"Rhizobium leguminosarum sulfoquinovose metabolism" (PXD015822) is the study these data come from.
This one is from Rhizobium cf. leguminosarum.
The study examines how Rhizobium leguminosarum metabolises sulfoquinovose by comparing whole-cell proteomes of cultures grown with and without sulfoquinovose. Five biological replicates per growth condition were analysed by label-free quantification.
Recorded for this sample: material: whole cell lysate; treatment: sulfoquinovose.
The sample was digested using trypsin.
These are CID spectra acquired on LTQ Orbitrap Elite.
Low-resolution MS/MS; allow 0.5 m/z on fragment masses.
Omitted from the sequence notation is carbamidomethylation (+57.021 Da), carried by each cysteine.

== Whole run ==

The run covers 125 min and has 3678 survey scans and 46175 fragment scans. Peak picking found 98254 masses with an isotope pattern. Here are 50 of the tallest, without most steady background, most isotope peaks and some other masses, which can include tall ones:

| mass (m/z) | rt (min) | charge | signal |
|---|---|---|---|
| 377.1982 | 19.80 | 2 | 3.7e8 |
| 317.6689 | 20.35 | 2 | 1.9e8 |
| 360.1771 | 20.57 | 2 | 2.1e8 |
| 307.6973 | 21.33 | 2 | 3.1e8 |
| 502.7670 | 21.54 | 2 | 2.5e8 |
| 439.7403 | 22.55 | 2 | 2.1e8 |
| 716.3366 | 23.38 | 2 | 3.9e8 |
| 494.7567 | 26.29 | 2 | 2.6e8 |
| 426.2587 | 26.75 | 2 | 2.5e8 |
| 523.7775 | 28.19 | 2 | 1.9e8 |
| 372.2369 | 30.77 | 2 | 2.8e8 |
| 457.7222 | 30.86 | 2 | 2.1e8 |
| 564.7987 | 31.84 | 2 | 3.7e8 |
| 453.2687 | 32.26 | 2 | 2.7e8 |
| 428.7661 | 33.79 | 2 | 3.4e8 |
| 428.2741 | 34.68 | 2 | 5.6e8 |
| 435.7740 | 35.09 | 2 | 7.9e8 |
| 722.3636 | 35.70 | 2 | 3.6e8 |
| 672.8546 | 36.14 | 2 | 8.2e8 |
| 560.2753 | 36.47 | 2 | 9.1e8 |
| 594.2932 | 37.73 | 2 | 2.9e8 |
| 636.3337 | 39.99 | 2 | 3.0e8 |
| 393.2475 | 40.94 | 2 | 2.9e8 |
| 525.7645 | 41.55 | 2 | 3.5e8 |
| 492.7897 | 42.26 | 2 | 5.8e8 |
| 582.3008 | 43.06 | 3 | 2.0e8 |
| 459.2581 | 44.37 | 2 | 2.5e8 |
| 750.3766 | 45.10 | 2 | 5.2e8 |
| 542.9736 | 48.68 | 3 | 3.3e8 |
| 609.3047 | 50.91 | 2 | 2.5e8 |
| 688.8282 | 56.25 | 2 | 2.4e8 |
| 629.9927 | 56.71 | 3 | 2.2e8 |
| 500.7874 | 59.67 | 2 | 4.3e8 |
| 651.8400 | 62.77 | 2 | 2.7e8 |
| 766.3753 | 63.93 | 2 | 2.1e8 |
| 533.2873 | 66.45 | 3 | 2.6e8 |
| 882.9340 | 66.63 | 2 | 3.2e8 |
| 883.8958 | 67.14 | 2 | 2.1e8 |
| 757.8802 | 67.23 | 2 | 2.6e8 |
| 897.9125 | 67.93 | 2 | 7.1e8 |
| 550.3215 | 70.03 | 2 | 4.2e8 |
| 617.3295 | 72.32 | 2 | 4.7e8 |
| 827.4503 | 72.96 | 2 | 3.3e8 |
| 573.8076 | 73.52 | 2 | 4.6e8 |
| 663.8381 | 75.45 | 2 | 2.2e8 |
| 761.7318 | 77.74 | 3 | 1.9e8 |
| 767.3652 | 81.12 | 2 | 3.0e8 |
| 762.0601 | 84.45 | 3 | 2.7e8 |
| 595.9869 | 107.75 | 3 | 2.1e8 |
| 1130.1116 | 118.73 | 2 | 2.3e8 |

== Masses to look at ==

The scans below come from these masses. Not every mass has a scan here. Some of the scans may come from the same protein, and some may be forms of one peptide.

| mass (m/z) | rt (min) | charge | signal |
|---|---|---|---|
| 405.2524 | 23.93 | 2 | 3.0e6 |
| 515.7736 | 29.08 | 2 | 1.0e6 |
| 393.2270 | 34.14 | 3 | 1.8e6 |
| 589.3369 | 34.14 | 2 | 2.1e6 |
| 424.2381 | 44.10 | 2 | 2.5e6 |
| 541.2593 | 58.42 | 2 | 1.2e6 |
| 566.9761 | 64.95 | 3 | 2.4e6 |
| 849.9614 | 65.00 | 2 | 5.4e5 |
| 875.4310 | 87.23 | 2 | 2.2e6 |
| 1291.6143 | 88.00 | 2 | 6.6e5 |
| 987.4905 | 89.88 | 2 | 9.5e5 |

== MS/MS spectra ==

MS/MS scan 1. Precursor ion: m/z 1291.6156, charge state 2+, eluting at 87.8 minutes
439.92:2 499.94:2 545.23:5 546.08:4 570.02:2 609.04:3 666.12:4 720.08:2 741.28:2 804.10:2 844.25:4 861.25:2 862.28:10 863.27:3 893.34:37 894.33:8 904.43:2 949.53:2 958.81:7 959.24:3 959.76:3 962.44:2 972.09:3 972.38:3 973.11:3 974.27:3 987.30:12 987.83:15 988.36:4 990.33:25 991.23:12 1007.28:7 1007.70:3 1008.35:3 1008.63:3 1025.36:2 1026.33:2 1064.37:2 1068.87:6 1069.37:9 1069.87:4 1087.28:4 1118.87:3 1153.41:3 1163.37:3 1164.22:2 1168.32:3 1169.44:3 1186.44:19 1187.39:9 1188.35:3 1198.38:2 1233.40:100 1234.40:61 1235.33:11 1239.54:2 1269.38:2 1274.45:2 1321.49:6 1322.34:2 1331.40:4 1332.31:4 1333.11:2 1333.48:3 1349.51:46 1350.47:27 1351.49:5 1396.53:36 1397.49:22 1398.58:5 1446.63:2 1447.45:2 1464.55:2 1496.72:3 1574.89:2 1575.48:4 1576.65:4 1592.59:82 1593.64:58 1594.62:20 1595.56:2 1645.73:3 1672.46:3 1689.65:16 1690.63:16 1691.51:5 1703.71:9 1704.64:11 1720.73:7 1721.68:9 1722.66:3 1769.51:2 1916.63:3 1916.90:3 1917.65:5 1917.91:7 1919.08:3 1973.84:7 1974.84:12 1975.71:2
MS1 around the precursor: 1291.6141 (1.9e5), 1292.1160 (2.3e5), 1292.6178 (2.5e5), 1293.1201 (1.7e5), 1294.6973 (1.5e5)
Peak labels: 893.34 -> y7, 1007.28 -> y8 +N, 1233.40 -> y10 +PE, 1396.53 -> y11 +Y, 1592.59 -> y13 +PV, 1720.73 -> y14 +Q, 1916.90 -> y16 +PV, 1973.84 -> y17 +G, 987.83 -> y17^2+, 609.04 -> b5, 666.12 -> b6 +G, 862.28 -> b8 +PV, 990.33 -> b9 +Q, 1087.28 -> b10 +P, 1186.44 -> b11 +V, 1349.51 -> b12 +Y, 1446.63 -> b13 +P, 1689.65 -> b15 +EN, 1703.71 -> y14-NH3, 844.25 -> b8-H2O, 972.38 -> b9-H2O, 1069.37 -> b10-H2O, 1169.44 -> b11-NH3, 1321.49 -> a12, 863.27 -> b8 iso1, 894.33 -> y7 iso1, 991.23 -> b9 iso1, 1187.39 -> b11 iso1, 1234.40 -> y10 iso1, 1350.47 -> b12 iso1, 1397.49 -> y11 iso1, 1447.45 -> b13 iso1, 1593.64 -> y13 iso1, 1690.63 -> b15 iso1, 1704.64 -> y14-NH3 iso1, 1721.68 -> y14 iso1
Plausible peptides: {"ADCVYGPVQPVYPENPPEYFIK": "almost certain"}

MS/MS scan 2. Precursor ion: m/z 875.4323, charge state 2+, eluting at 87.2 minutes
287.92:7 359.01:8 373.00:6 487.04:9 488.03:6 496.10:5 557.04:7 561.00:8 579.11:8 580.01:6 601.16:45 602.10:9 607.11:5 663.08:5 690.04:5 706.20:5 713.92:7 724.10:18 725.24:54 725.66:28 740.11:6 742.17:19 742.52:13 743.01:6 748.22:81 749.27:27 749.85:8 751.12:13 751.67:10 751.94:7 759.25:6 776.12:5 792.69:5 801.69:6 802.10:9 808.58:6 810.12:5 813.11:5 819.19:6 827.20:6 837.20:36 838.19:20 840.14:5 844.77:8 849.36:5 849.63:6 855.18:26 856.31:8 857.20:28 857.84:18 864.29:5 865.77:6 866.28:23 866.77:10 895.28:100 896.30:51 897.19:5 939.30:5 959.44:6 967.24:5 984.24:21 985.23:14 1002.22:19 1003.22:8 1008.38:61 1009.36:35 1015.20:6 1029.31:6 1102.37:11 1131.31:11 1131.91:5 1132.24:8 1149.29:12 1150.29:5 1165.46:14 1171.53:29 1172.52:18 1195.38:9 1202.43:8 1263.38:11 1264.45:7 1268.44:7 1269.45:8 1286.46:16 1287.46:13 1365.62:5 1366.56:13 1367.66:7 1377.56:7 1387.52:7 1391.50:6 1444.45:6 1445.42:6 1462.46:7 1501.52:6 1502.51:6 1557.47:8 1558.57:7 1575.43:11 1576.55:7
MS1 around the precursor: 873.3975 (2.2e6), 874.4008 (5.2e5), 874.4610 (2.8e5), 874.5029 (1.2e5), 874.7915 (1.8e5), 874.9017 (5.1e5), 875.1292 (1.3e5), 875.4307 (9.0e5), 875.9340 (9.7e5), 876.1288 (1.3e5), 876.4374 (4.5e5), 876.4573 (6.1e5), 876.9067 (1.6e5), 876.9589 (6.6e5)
Peak labels: 359.01 -> y3 +AIR, 487.04 -> y4 +Q, 601.16 -> y5 +N, 748.22 -> y6 +F, 895.28 -> y7 +F, 1008.38 -> y8 +L, 1171.53 -> y9 +Y, 1286.46 -> y10 +D, 1387.52 -> y11 +T, 1501.52 -> y13 +GG, 751.12 -> y13^2+, 801.69 -> y14^2+ +T, 579.11 -> b6, 742.17 -> b7 +Y, 855.18 -> b8 +L, 1002.22 -> b9 +F, 1149.29 -> b10 +F, 1263.38 -> b11 +N, 1391.50 -> b12 +Q, 1462.46 -> b13 +A, 1575.43 -> b14 +I, 1268.44 -> y10-H2O, 1269.45 -> y10-NH3, 561.00 -> b6-H2O, 724.10 -> b7-H2O, 837.20 -> b8-H2O, 984.24 -> b9-H2O, 1131.31 -> b10-H2O, 1557.47 -> b14-H2O, 827.20 -> a8, 866.28 -> precursor-H2O^2+, 602.10 -> y5 iso1, 749.27 -> y6 iso1, 838.19 -> b8-H2O iso1, 856.31 -> b8 iso1, 896.30 -> y7 iso1, 985.23 -> b9-H2O iso1, 1003.22 -> b9 iso1, 1009.36 -> y8 iso1, 1150.29 -> b10 iso1, 1172.52 -> y9 iso1, 1264.45 -> b11 iso1, 1287.46 -> y10 iso1, 1502.51 -> y13 iso1, 1576.55 -> b14 iso1
Plausible peptides: {"FTGGTDYLFFNQAIR": "almost certain"}

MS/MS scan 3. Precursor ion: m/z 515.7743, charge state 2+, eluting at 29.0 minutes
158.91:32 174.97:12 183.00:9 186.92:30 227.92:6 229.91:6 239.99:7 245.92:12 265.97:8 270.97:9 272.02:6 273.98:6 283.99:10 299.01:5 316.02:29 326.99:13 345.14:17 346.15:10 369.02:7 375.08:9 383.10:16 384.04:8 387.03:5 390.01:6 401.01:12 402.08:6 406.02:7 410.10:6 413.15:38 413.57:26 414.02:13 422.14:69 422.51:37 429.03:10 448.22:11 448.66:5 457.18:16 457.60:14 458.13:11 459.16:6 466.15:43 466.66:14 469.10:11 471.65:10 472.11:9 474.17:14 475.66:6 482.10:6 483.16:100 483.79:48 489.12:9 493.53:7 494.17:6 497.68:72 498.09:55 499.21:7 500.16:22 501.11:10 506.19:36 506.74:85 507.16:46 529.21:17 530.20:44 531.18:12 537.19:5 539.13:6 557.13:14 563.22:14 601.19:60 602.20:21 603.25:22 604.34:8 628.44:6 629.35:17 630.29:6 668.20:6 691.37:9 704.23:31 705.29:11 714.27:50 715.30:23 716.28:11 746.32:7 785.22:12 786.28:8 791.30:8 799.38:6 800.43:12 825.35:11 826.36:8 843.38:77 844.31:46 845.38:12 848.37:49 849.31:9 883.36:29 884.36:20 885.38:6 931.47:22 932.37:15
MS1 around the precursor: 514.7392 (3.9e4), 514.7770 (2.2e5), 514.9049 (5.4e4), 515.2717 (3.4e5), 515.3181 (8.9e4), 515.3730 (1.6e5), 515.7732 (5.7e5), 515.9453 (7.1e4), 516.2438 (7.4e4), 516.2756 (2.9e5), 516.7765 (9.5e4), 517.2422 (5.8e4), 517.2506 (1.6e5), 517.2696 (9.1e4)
Peak labels: 283.99 -> y2 +HK, 383.10 -> y3 +V, 530.20 -> y4 +M(ox), 601.19 -> y5 +A, 714.27 -> y6 +L, 843.38 -> y7 +E, 422.14 -> y7^2+, 471.65 -> y8^2+ +V, 186.92 -> b2 +SV, 316.02 -> b3 +E, 429.03 -> b4 +L, 500.16 -> b5 +A, 746.32 -> b7 +M(ox)V, 883.36 -> b8 +H, 825.35 -> y7-H2O, 482.10 -> b5-H2O, 158.91 -> a2, 506.19 -> precursor-H2O^2+, 507.16 -> precursor-NH3^2+, 531.18 -> y4 iso1, 602.20 -> y5 iso1, 715.30 -> y6 iso1, 844.31 -> y7 iso1, 884.36 -> b8 iso1
Plausible peptides: {"SVELAM(ox)VHK with an M+1 precursor": "highly likely"}

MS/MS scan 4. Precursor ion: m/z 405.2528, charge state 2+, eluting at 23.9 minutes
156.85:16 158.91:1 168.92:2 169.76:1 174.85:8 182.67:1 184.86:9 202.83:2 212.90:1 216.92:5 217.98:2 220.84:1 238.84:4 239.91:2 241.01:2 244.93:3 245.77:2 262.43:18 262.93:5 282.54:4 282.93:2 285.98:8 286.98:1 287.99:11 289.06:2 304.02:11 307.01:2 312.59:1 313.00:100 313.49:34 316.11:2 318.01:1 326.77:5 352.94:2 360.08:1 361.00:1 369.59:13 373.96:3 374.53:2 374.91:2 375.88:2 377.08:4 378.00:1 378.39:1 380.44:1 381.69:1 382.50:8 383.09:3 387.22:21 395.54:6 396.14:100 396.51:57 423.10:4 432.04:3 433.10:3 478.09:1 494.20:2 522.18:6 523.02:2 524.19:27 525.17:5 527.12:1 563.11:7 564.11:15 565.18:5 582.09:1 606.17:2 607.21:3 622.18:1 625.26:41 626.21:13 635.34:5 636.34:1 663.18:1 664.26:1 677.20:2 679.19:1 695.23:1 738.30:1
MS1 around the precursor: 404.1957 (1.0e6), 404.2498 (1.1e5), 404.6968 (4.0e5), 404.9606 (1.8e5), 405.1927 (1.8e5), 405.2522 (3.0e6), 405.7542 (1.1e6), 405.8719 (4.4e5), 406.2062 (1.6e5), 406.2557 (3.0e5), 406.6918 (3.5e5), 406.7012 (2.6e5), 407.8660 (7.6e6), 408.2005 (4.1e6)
Peak labels: 174.85 -> y1 +R, 287.99 -> y2 +L, 387.22 -> y3 +V, 524.19 -> y4 +H, 262.43 -> y4^2+, 625.26 -> y5 +T, 313.00 -> y5^2+, 369.59 -> y6^2+ +L, 184.86 -> b2 +AL, 285.98 -> b3 +T, 423.10 -> b4 +H, 522.18 -> b5 +V, 635.34 -> b6 +L, 304.02 -> y5-H2O^2+, 156.85 -> a2 or y1-H2O, 396.14 -> precursor-H2O^2+, 523.02 -> b5 iso1, 525.17 -> y4 iso1, 626.21 -> y5 iso1, 636.34 -> b6 iso1
Plausible peptides: {"ALTHVLR": "almost certain"}

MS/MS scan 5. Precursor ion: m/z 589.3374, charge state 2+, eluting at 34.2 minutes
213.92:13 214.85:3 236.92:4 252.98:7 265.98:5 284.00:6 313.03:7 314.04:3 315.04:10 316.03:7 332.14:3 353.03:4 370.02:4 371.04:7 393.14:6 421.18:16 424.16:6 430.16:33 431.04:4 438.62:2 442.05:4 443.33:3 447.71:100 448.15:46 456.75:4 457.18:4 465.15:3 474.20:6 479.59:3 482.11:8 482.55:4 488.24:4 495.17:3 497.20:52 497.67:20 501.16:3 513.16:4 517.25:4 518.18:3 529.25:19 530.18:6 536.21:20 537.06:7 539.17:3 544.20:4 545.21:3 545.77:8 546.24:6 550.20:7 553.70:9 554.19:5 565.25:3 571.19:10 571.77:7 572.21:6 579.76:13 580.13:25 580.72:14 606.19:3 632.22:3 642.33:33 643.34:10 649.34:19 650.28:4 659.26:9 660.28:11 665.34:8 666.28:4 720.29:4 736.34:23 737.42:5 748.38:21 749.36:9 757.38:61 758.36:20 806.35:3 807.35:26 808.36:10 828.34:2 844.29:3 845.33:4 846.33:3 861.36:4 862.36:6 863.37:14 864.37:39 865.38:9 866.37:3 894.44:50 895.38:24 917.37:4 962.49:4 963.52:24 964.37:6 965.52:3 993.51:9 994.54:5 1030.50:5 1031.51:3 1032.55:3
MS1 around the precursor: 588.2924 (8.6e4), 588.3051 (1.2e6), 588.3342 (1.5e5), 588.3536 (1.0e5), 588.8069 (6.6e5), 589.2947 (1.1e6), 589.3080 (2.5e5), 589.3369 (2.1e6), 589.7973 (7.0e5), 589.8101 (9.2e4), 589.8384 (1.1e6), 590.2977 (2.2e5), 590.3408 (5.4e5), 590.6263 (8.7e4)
Peak labels: 430.16 -> y4, 529.25 -> y5 +V, 642.33 -> y6 +I, 757.38 -> y7 +D, 894.44 -> y8 +H, 447.71 -> y8^2+, 993.51 -> y9 +V, 497.20 -> y9^2+, 553.70 -> y10^2+ +L, 421.18 -> b4, 536.21 -> b5 +D, 649.34 -> b6 +I, 748.38 -> b7 +V, 315.04 -> y3-H2O, 580.13 -> precursor-H2O^2+, 431.04 -> y4 iso1, 530.18 -> y5 iso1, 537.06 -> b5 iso1, 643.34 -> y6 iso1, 650.28 -> b6 iso1, 749.36 -> b7 iso1, 758.36 -> y7 iso1, 895.38 -> y8 iso1, 994.54 -> y9 iso1
Plausible peptides: {"ALVHDIVPASR": "almost certain"}

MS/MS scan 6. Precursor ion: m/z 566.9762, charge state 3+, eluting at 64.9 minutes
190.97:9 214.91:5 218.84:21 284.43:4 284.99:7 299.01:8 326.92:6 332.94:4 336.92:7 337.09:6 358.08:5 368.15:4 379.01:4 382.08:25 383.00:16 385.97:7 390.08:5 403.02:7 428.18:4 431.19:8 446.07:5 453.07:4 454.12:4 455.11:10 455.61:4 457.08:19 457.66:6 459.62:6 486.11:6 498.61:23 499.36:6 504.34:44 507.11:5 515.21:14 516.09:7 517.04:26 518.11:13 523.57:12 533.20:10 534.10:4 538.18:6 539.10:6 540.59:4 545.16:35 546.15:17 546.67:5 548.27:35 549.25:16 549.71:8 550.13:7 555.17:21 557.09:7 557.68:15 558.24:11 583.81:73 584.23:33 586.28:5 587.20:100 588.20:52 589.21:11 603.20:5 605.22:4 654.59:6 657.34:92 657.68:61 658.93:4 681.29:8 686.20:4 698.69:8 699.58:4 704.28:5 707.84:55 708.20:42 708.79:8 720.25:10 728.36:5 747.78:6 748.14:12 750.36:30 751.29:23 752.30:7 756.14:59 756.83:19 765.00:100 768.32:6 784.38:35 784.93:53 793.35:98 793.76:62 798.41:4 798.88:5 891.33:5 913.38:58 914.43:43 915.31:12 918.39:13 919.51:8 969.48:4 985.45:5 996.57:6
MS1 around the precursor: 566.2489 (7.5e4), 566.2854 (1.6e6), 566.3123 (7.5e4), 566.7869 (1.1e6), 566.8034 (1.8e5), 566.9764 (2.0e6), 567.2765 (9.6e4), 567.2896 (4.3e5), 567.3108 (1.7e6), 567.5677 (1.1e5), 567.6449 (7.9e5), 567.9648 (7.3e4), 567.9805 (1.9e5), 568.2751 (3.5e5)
Peak labels: 431.19 -> y4, 681.29 -> y6 +LH, 455.11 -> y8^2+ +EV, 996.57 -> y9 +S, 498.61 -> y9^2+, 548.27 -> y10^2+ +V, 583.81 -> y11^2+ +A, 657.34 -> y12^2+ +F, 707.84 -> y13^2+ +T, 765.00 -> y14^2+ +N, 793.35 -> y15^2+ +G, 533.20 -> b5, 720.25 -> b14^2+, 368.15 -> b4-H2O, 515.21 -> b5-H2O, 586.28 -> b6-H2O, 534.10 -> b5 iso1
Plausible peptides: {"LGNTFAVSEVLHGNLK": "almost certain"}

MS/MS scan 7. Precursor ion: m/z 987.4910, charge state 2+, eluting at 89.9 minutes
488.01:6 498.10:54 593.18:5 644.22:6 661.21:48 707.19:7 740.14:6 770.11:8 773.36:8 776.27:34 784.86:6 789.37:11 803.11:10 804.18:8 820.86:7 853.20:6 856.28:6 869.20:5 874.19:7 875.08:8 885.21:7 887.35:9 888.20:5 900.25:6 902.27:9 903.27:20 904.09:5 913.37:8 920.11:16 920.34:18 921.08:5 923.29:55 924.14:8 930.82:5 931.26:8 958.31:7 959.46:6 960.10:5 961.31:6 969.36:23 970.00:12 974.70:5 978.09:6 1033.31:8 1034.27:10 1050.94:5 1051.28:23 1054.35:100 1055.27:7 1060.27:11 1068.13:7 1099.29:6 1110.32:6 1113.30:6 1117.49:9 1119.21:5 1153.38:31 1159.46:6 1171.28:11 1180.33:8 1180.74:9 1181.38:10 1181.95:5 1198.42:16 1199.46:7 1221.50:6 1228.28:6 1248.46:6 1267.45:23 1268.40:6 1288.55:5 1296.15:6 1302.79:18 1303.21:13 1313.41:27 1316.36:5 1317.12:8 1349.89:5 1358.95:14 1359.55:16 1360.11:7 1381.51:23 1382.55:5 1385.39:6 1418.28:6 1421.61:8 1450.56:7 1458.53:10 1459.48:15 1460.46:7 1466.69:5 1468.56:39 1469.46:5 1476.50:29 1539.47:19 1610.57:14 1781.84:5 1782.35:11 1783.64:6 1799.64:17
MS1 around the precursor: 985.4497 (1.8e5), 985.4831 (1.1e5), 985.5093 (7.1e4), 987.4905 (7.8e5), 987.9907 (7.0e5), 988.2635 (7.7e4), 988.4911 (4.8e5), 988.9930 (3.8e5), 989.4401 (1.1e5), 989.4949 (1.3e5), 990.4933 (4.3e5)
Peak labels: 498.10 -> y4, 661.21 -> y5 +Y, 776.27 -> y6 +D, 923.29 -> y7 +F, 1054.35 -> y8 +M, 1153.38 -> y9 +V, 1267.45 -> y10 +N, 1381.51 -> y11 +N, 1468.56 -> y12 +S, 1539.47 -> y13 +A, 770.11 -> y13^2+, 1610.57 -> y14 +A, 887.35 -> y15^2+ +Y, 930.82 -> y16^2+ +S, 593.18 -> b6, 707.19 -> b7 +N, 920.34 -> b9 +NV, 1051.28 -> b10 +M, 1198.42 -> b11 +F, 1313.41 -> b12 +D, 1476.50 -> b13 +Y, 1799.64 -> b16 +PLI, 644.22 -> y5-NH3, 1450.56 -> y12-H2O, 488.01 -> b5-H2O, 803.11 -> b8-H2O, 902.27 -> b9-H2O, 903.27 -> b9-NH3, 1033.31 -> b10-H2O, 1034.27 -> b10-NH3, 1180.33 -> b11-H2O, 1181.38 -> b11-NH3, 1458.53 -> b13-H2O, 1459.48 -> b13-NH3, 904.09 -> b9-NH3 iso1, 924.14 -> y7 iso1, 1055.27 -> y8 iso1, 1199.46 -> b11 iso1, 1268.40 -> y10 iso1, 1382.55 -> y11 iso1, 1460.46 -> b13-NH3 iso1, 1469.46 -> y12 iso1
Plausible peptides: {"ISYAASNNVMFDYPLIR": "almost certain"}

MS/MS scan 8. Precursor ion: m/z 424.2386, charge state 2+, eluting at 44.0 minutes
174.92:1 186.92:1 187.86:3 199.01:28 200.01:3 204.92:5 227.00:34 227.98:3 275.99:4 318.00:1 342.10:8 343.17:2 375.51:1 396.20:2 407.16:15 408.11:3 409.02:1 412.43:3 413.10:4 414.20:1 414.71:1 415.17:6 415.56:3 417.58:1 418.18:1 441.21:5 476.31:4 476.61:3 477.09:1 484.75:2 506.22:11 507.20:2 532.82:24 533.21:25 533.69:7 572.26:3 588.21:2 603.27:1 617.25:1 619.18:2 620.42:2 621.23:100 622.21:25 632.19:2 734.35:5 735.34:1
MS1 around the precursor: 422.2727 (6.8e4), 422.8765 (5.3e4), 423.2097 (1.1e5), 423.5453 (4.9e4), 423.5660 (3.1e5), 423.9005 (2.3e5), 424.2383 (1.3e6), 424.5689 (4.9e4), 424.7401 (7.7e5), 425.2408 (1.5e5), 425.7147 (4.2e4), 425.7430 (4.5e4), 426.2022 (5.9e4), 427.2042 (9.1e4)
Peak labels: 275.99 -> y2 +TR, 407.16 -> y3 +M, 506.22 -> y4 +V, 621.23 -> y5 +D, 734.35 -> y6 +L, 227.00 -> b2 +LL, 342.10 -> b3 +D, 441.21 -> b4 +V, 572.26 -> b5 +M, 199.01 -> a2, 415.17 -> precursor-H2O^2+, 408.11 -> y3 iso1, 507.20 -> y4 iso1, 622.21 -> y5 iso1, 735.34 -> y6 iso1
Plausible peptides: {"LLDVMTR": "almost certain"}

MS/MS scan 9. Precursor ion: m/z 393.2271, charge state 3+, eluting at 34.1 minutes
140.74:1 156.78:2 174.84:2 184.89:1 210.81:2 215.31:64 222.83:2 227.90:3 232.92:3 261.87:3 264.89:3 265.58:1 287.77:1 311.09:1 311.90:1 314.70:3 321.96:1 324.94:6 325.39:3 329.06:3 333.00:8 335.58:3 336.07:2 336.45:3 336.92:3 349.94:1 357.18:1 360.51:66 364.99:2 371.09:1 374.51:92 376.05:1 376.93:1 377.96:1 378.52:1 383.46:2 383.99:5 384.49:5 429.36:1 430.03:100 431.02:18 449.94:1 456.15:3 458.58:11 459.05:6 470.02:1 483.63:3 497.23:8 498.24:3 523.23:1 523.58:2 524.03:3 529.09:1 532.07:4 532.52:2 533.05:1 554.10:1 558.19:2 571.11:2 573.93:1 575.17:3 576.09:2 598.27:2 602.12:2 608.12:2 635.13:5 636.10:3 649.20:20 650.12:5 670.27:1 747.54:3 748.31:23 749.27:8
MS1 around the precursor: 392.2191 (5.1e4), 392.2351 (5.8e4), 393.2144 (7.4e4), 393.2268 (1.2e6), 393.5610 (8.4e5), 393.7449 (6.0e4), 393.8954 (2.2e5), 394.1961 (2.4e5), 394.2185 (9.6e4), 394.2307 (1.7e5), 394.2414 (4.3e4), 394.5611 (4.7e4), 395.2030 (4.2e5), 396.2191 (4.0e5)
The same neutral mass as scan 5, in a different charge state and at about the same time. Shared peaks include that scan's b6, b7, y4 and y9^2+.
Peak labels: 333.00 -> y3 +ASR, 430.03 -> y4 +P, 215.31 -> y4^2+, 497.23 -> y9^2+, 649.20 -> b6, 748.31 -> b7 +V, 374.51 -> b7^2+, 458.58 -> b9^2+ +PA, 431.02 -> y4 iso1, 650.12 -> b6 iso1, 749.27 -> b7 iso1
Plausible peptides: {"ALVHDIVPASR": "almost certain"}

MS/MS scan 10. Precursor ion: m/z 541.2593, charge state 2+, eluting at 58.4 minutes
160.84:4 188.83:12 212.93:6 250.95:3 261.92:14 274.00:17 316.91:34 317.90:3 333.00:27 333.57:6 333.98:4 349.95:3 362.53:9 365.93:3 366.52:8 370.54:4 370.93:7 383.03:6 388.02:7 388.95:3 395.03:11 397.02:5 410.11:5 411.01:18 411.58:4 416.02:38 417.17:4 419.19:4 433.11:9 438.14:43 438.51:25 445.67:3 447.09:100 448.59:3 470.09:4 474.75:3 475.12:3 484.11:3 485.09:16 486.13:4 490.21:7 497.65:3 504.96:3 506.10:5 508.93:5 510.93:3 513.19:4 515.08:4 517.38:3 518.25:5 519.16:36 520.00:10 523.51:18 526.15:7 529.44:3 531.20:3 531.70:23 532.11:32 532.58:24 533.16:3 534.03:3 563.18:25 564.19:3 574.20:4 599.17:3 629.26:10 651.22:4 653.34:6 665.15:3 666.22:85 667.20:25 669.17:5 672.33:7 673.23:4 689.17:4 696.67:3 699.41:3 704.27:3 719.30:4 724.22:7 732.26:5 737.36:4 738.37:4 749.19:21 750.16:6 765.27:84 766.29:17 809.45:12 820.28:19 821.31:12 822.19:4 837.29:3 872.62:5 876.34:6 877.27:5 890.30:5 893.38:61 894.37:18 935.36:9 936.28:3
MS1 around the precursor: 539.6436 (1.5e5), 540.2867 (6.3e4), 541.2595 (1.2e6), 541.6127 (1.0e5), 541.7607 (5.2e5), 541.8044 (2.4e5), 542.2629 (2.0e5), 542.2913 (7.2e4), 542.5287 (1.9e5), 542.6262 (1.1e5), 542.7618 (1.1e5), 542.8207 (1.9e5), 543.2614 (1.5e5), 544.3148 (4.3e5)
Peak labels: 261.92 -> y2 +DK, 333.00 -> y3 +A, 519.16 -> y4 +W, 666.22 -> y5 +F, 765.27 -> y6 +V, 893.38 -> y7 +Q, 447.09 -> y7^2+, 188.83 -> b2 +GM, 316.91 -> b3 +Q, 416.02 -> b4 +V, 563.18 -> b5 +F, 749.19 -> b6 +W, 820.28 -> b7 +A, 935.36 -> b8 +D, 876.34 -> y7-NH3, 438.14 -> y7-H2O^2+, 732.26 -> b6-NH3, 532.11 -> precursor-H2O^2+, 417.17 -> b4 iso1, 520.00 -> y4 iso1, 564.19 -> b5 iso1, 667.20 -> y5 iso1, 750.16 -> b6 iso1, 766.29 -> y6 iso1, 821.31 -> b7 iso1, 894.37 -> y7 iso1, 936.28 -> b8 iso1
Plausible peptides: {"GMQVFWADK": "almost certain"}

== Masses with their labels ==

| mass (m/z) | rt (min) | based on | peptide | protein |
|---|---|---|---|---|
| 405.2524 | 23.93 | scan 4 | ALTHVLR | Glycosyl transferase family A (A0A1L3Z4N5) |
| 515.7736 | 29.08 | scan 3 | SVELAM(ox)VHK with an M+1 precursor | Aspartokinase (A0A154IMU0) |
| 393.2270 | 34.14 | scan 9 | ALVHDIVPASR | Glycosyl transferase family A (A0A1L3Z4N5) |
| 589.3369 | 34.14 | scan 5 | ALVHDIVPASR | Glycosyl transferase family A (A0A1L3Z4N5) |
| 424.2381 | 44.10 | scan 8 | LLDVMTR | Glycosyl transferase family A (A0A1L3Z4N5) |
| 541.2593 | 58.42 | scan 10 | GMQVFWADK | Glycosyl transferase family A (A0A1L3Z4N5) |
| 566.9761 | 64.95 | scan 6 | LGNTFAVSEVLHGNLK | Glycosyl transferase family A (A0A1L3Z4N5) |
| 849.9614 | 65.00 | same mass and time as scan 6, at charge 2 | LGNTFAVSEVLHGNLK | Glycosyl transferase family A (A0A1L3Z4N5) |
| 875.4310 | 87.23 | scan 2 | FTGGTDYLFFNQAIR | Glycosyl transferase family A (A0A1L3Z4N5) |
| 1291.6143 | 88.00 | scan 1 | ADCVYGPVQPVYPENPPEYFIK | Glycosyl transferase family A (A0A1L3Z4N5) |
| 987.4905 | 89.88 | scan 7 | ISYAASNNVMFDYPLIR | Glycosyl transferase family A (A0A1L3Z4N5) |

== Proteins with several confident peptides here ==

- Scans 1, 2, 4, 5, 6, 7, 8, 9 and 10: 8 peptides of Glycosyl transferase family A (BMW22_01765, A0A1L3Z4N5, Rhizobium leguminosarum). These scans cover residues 40-46, 139-160, 175-191, 203-217, 219-238, 251-266 and 299-305 of its 327 residues.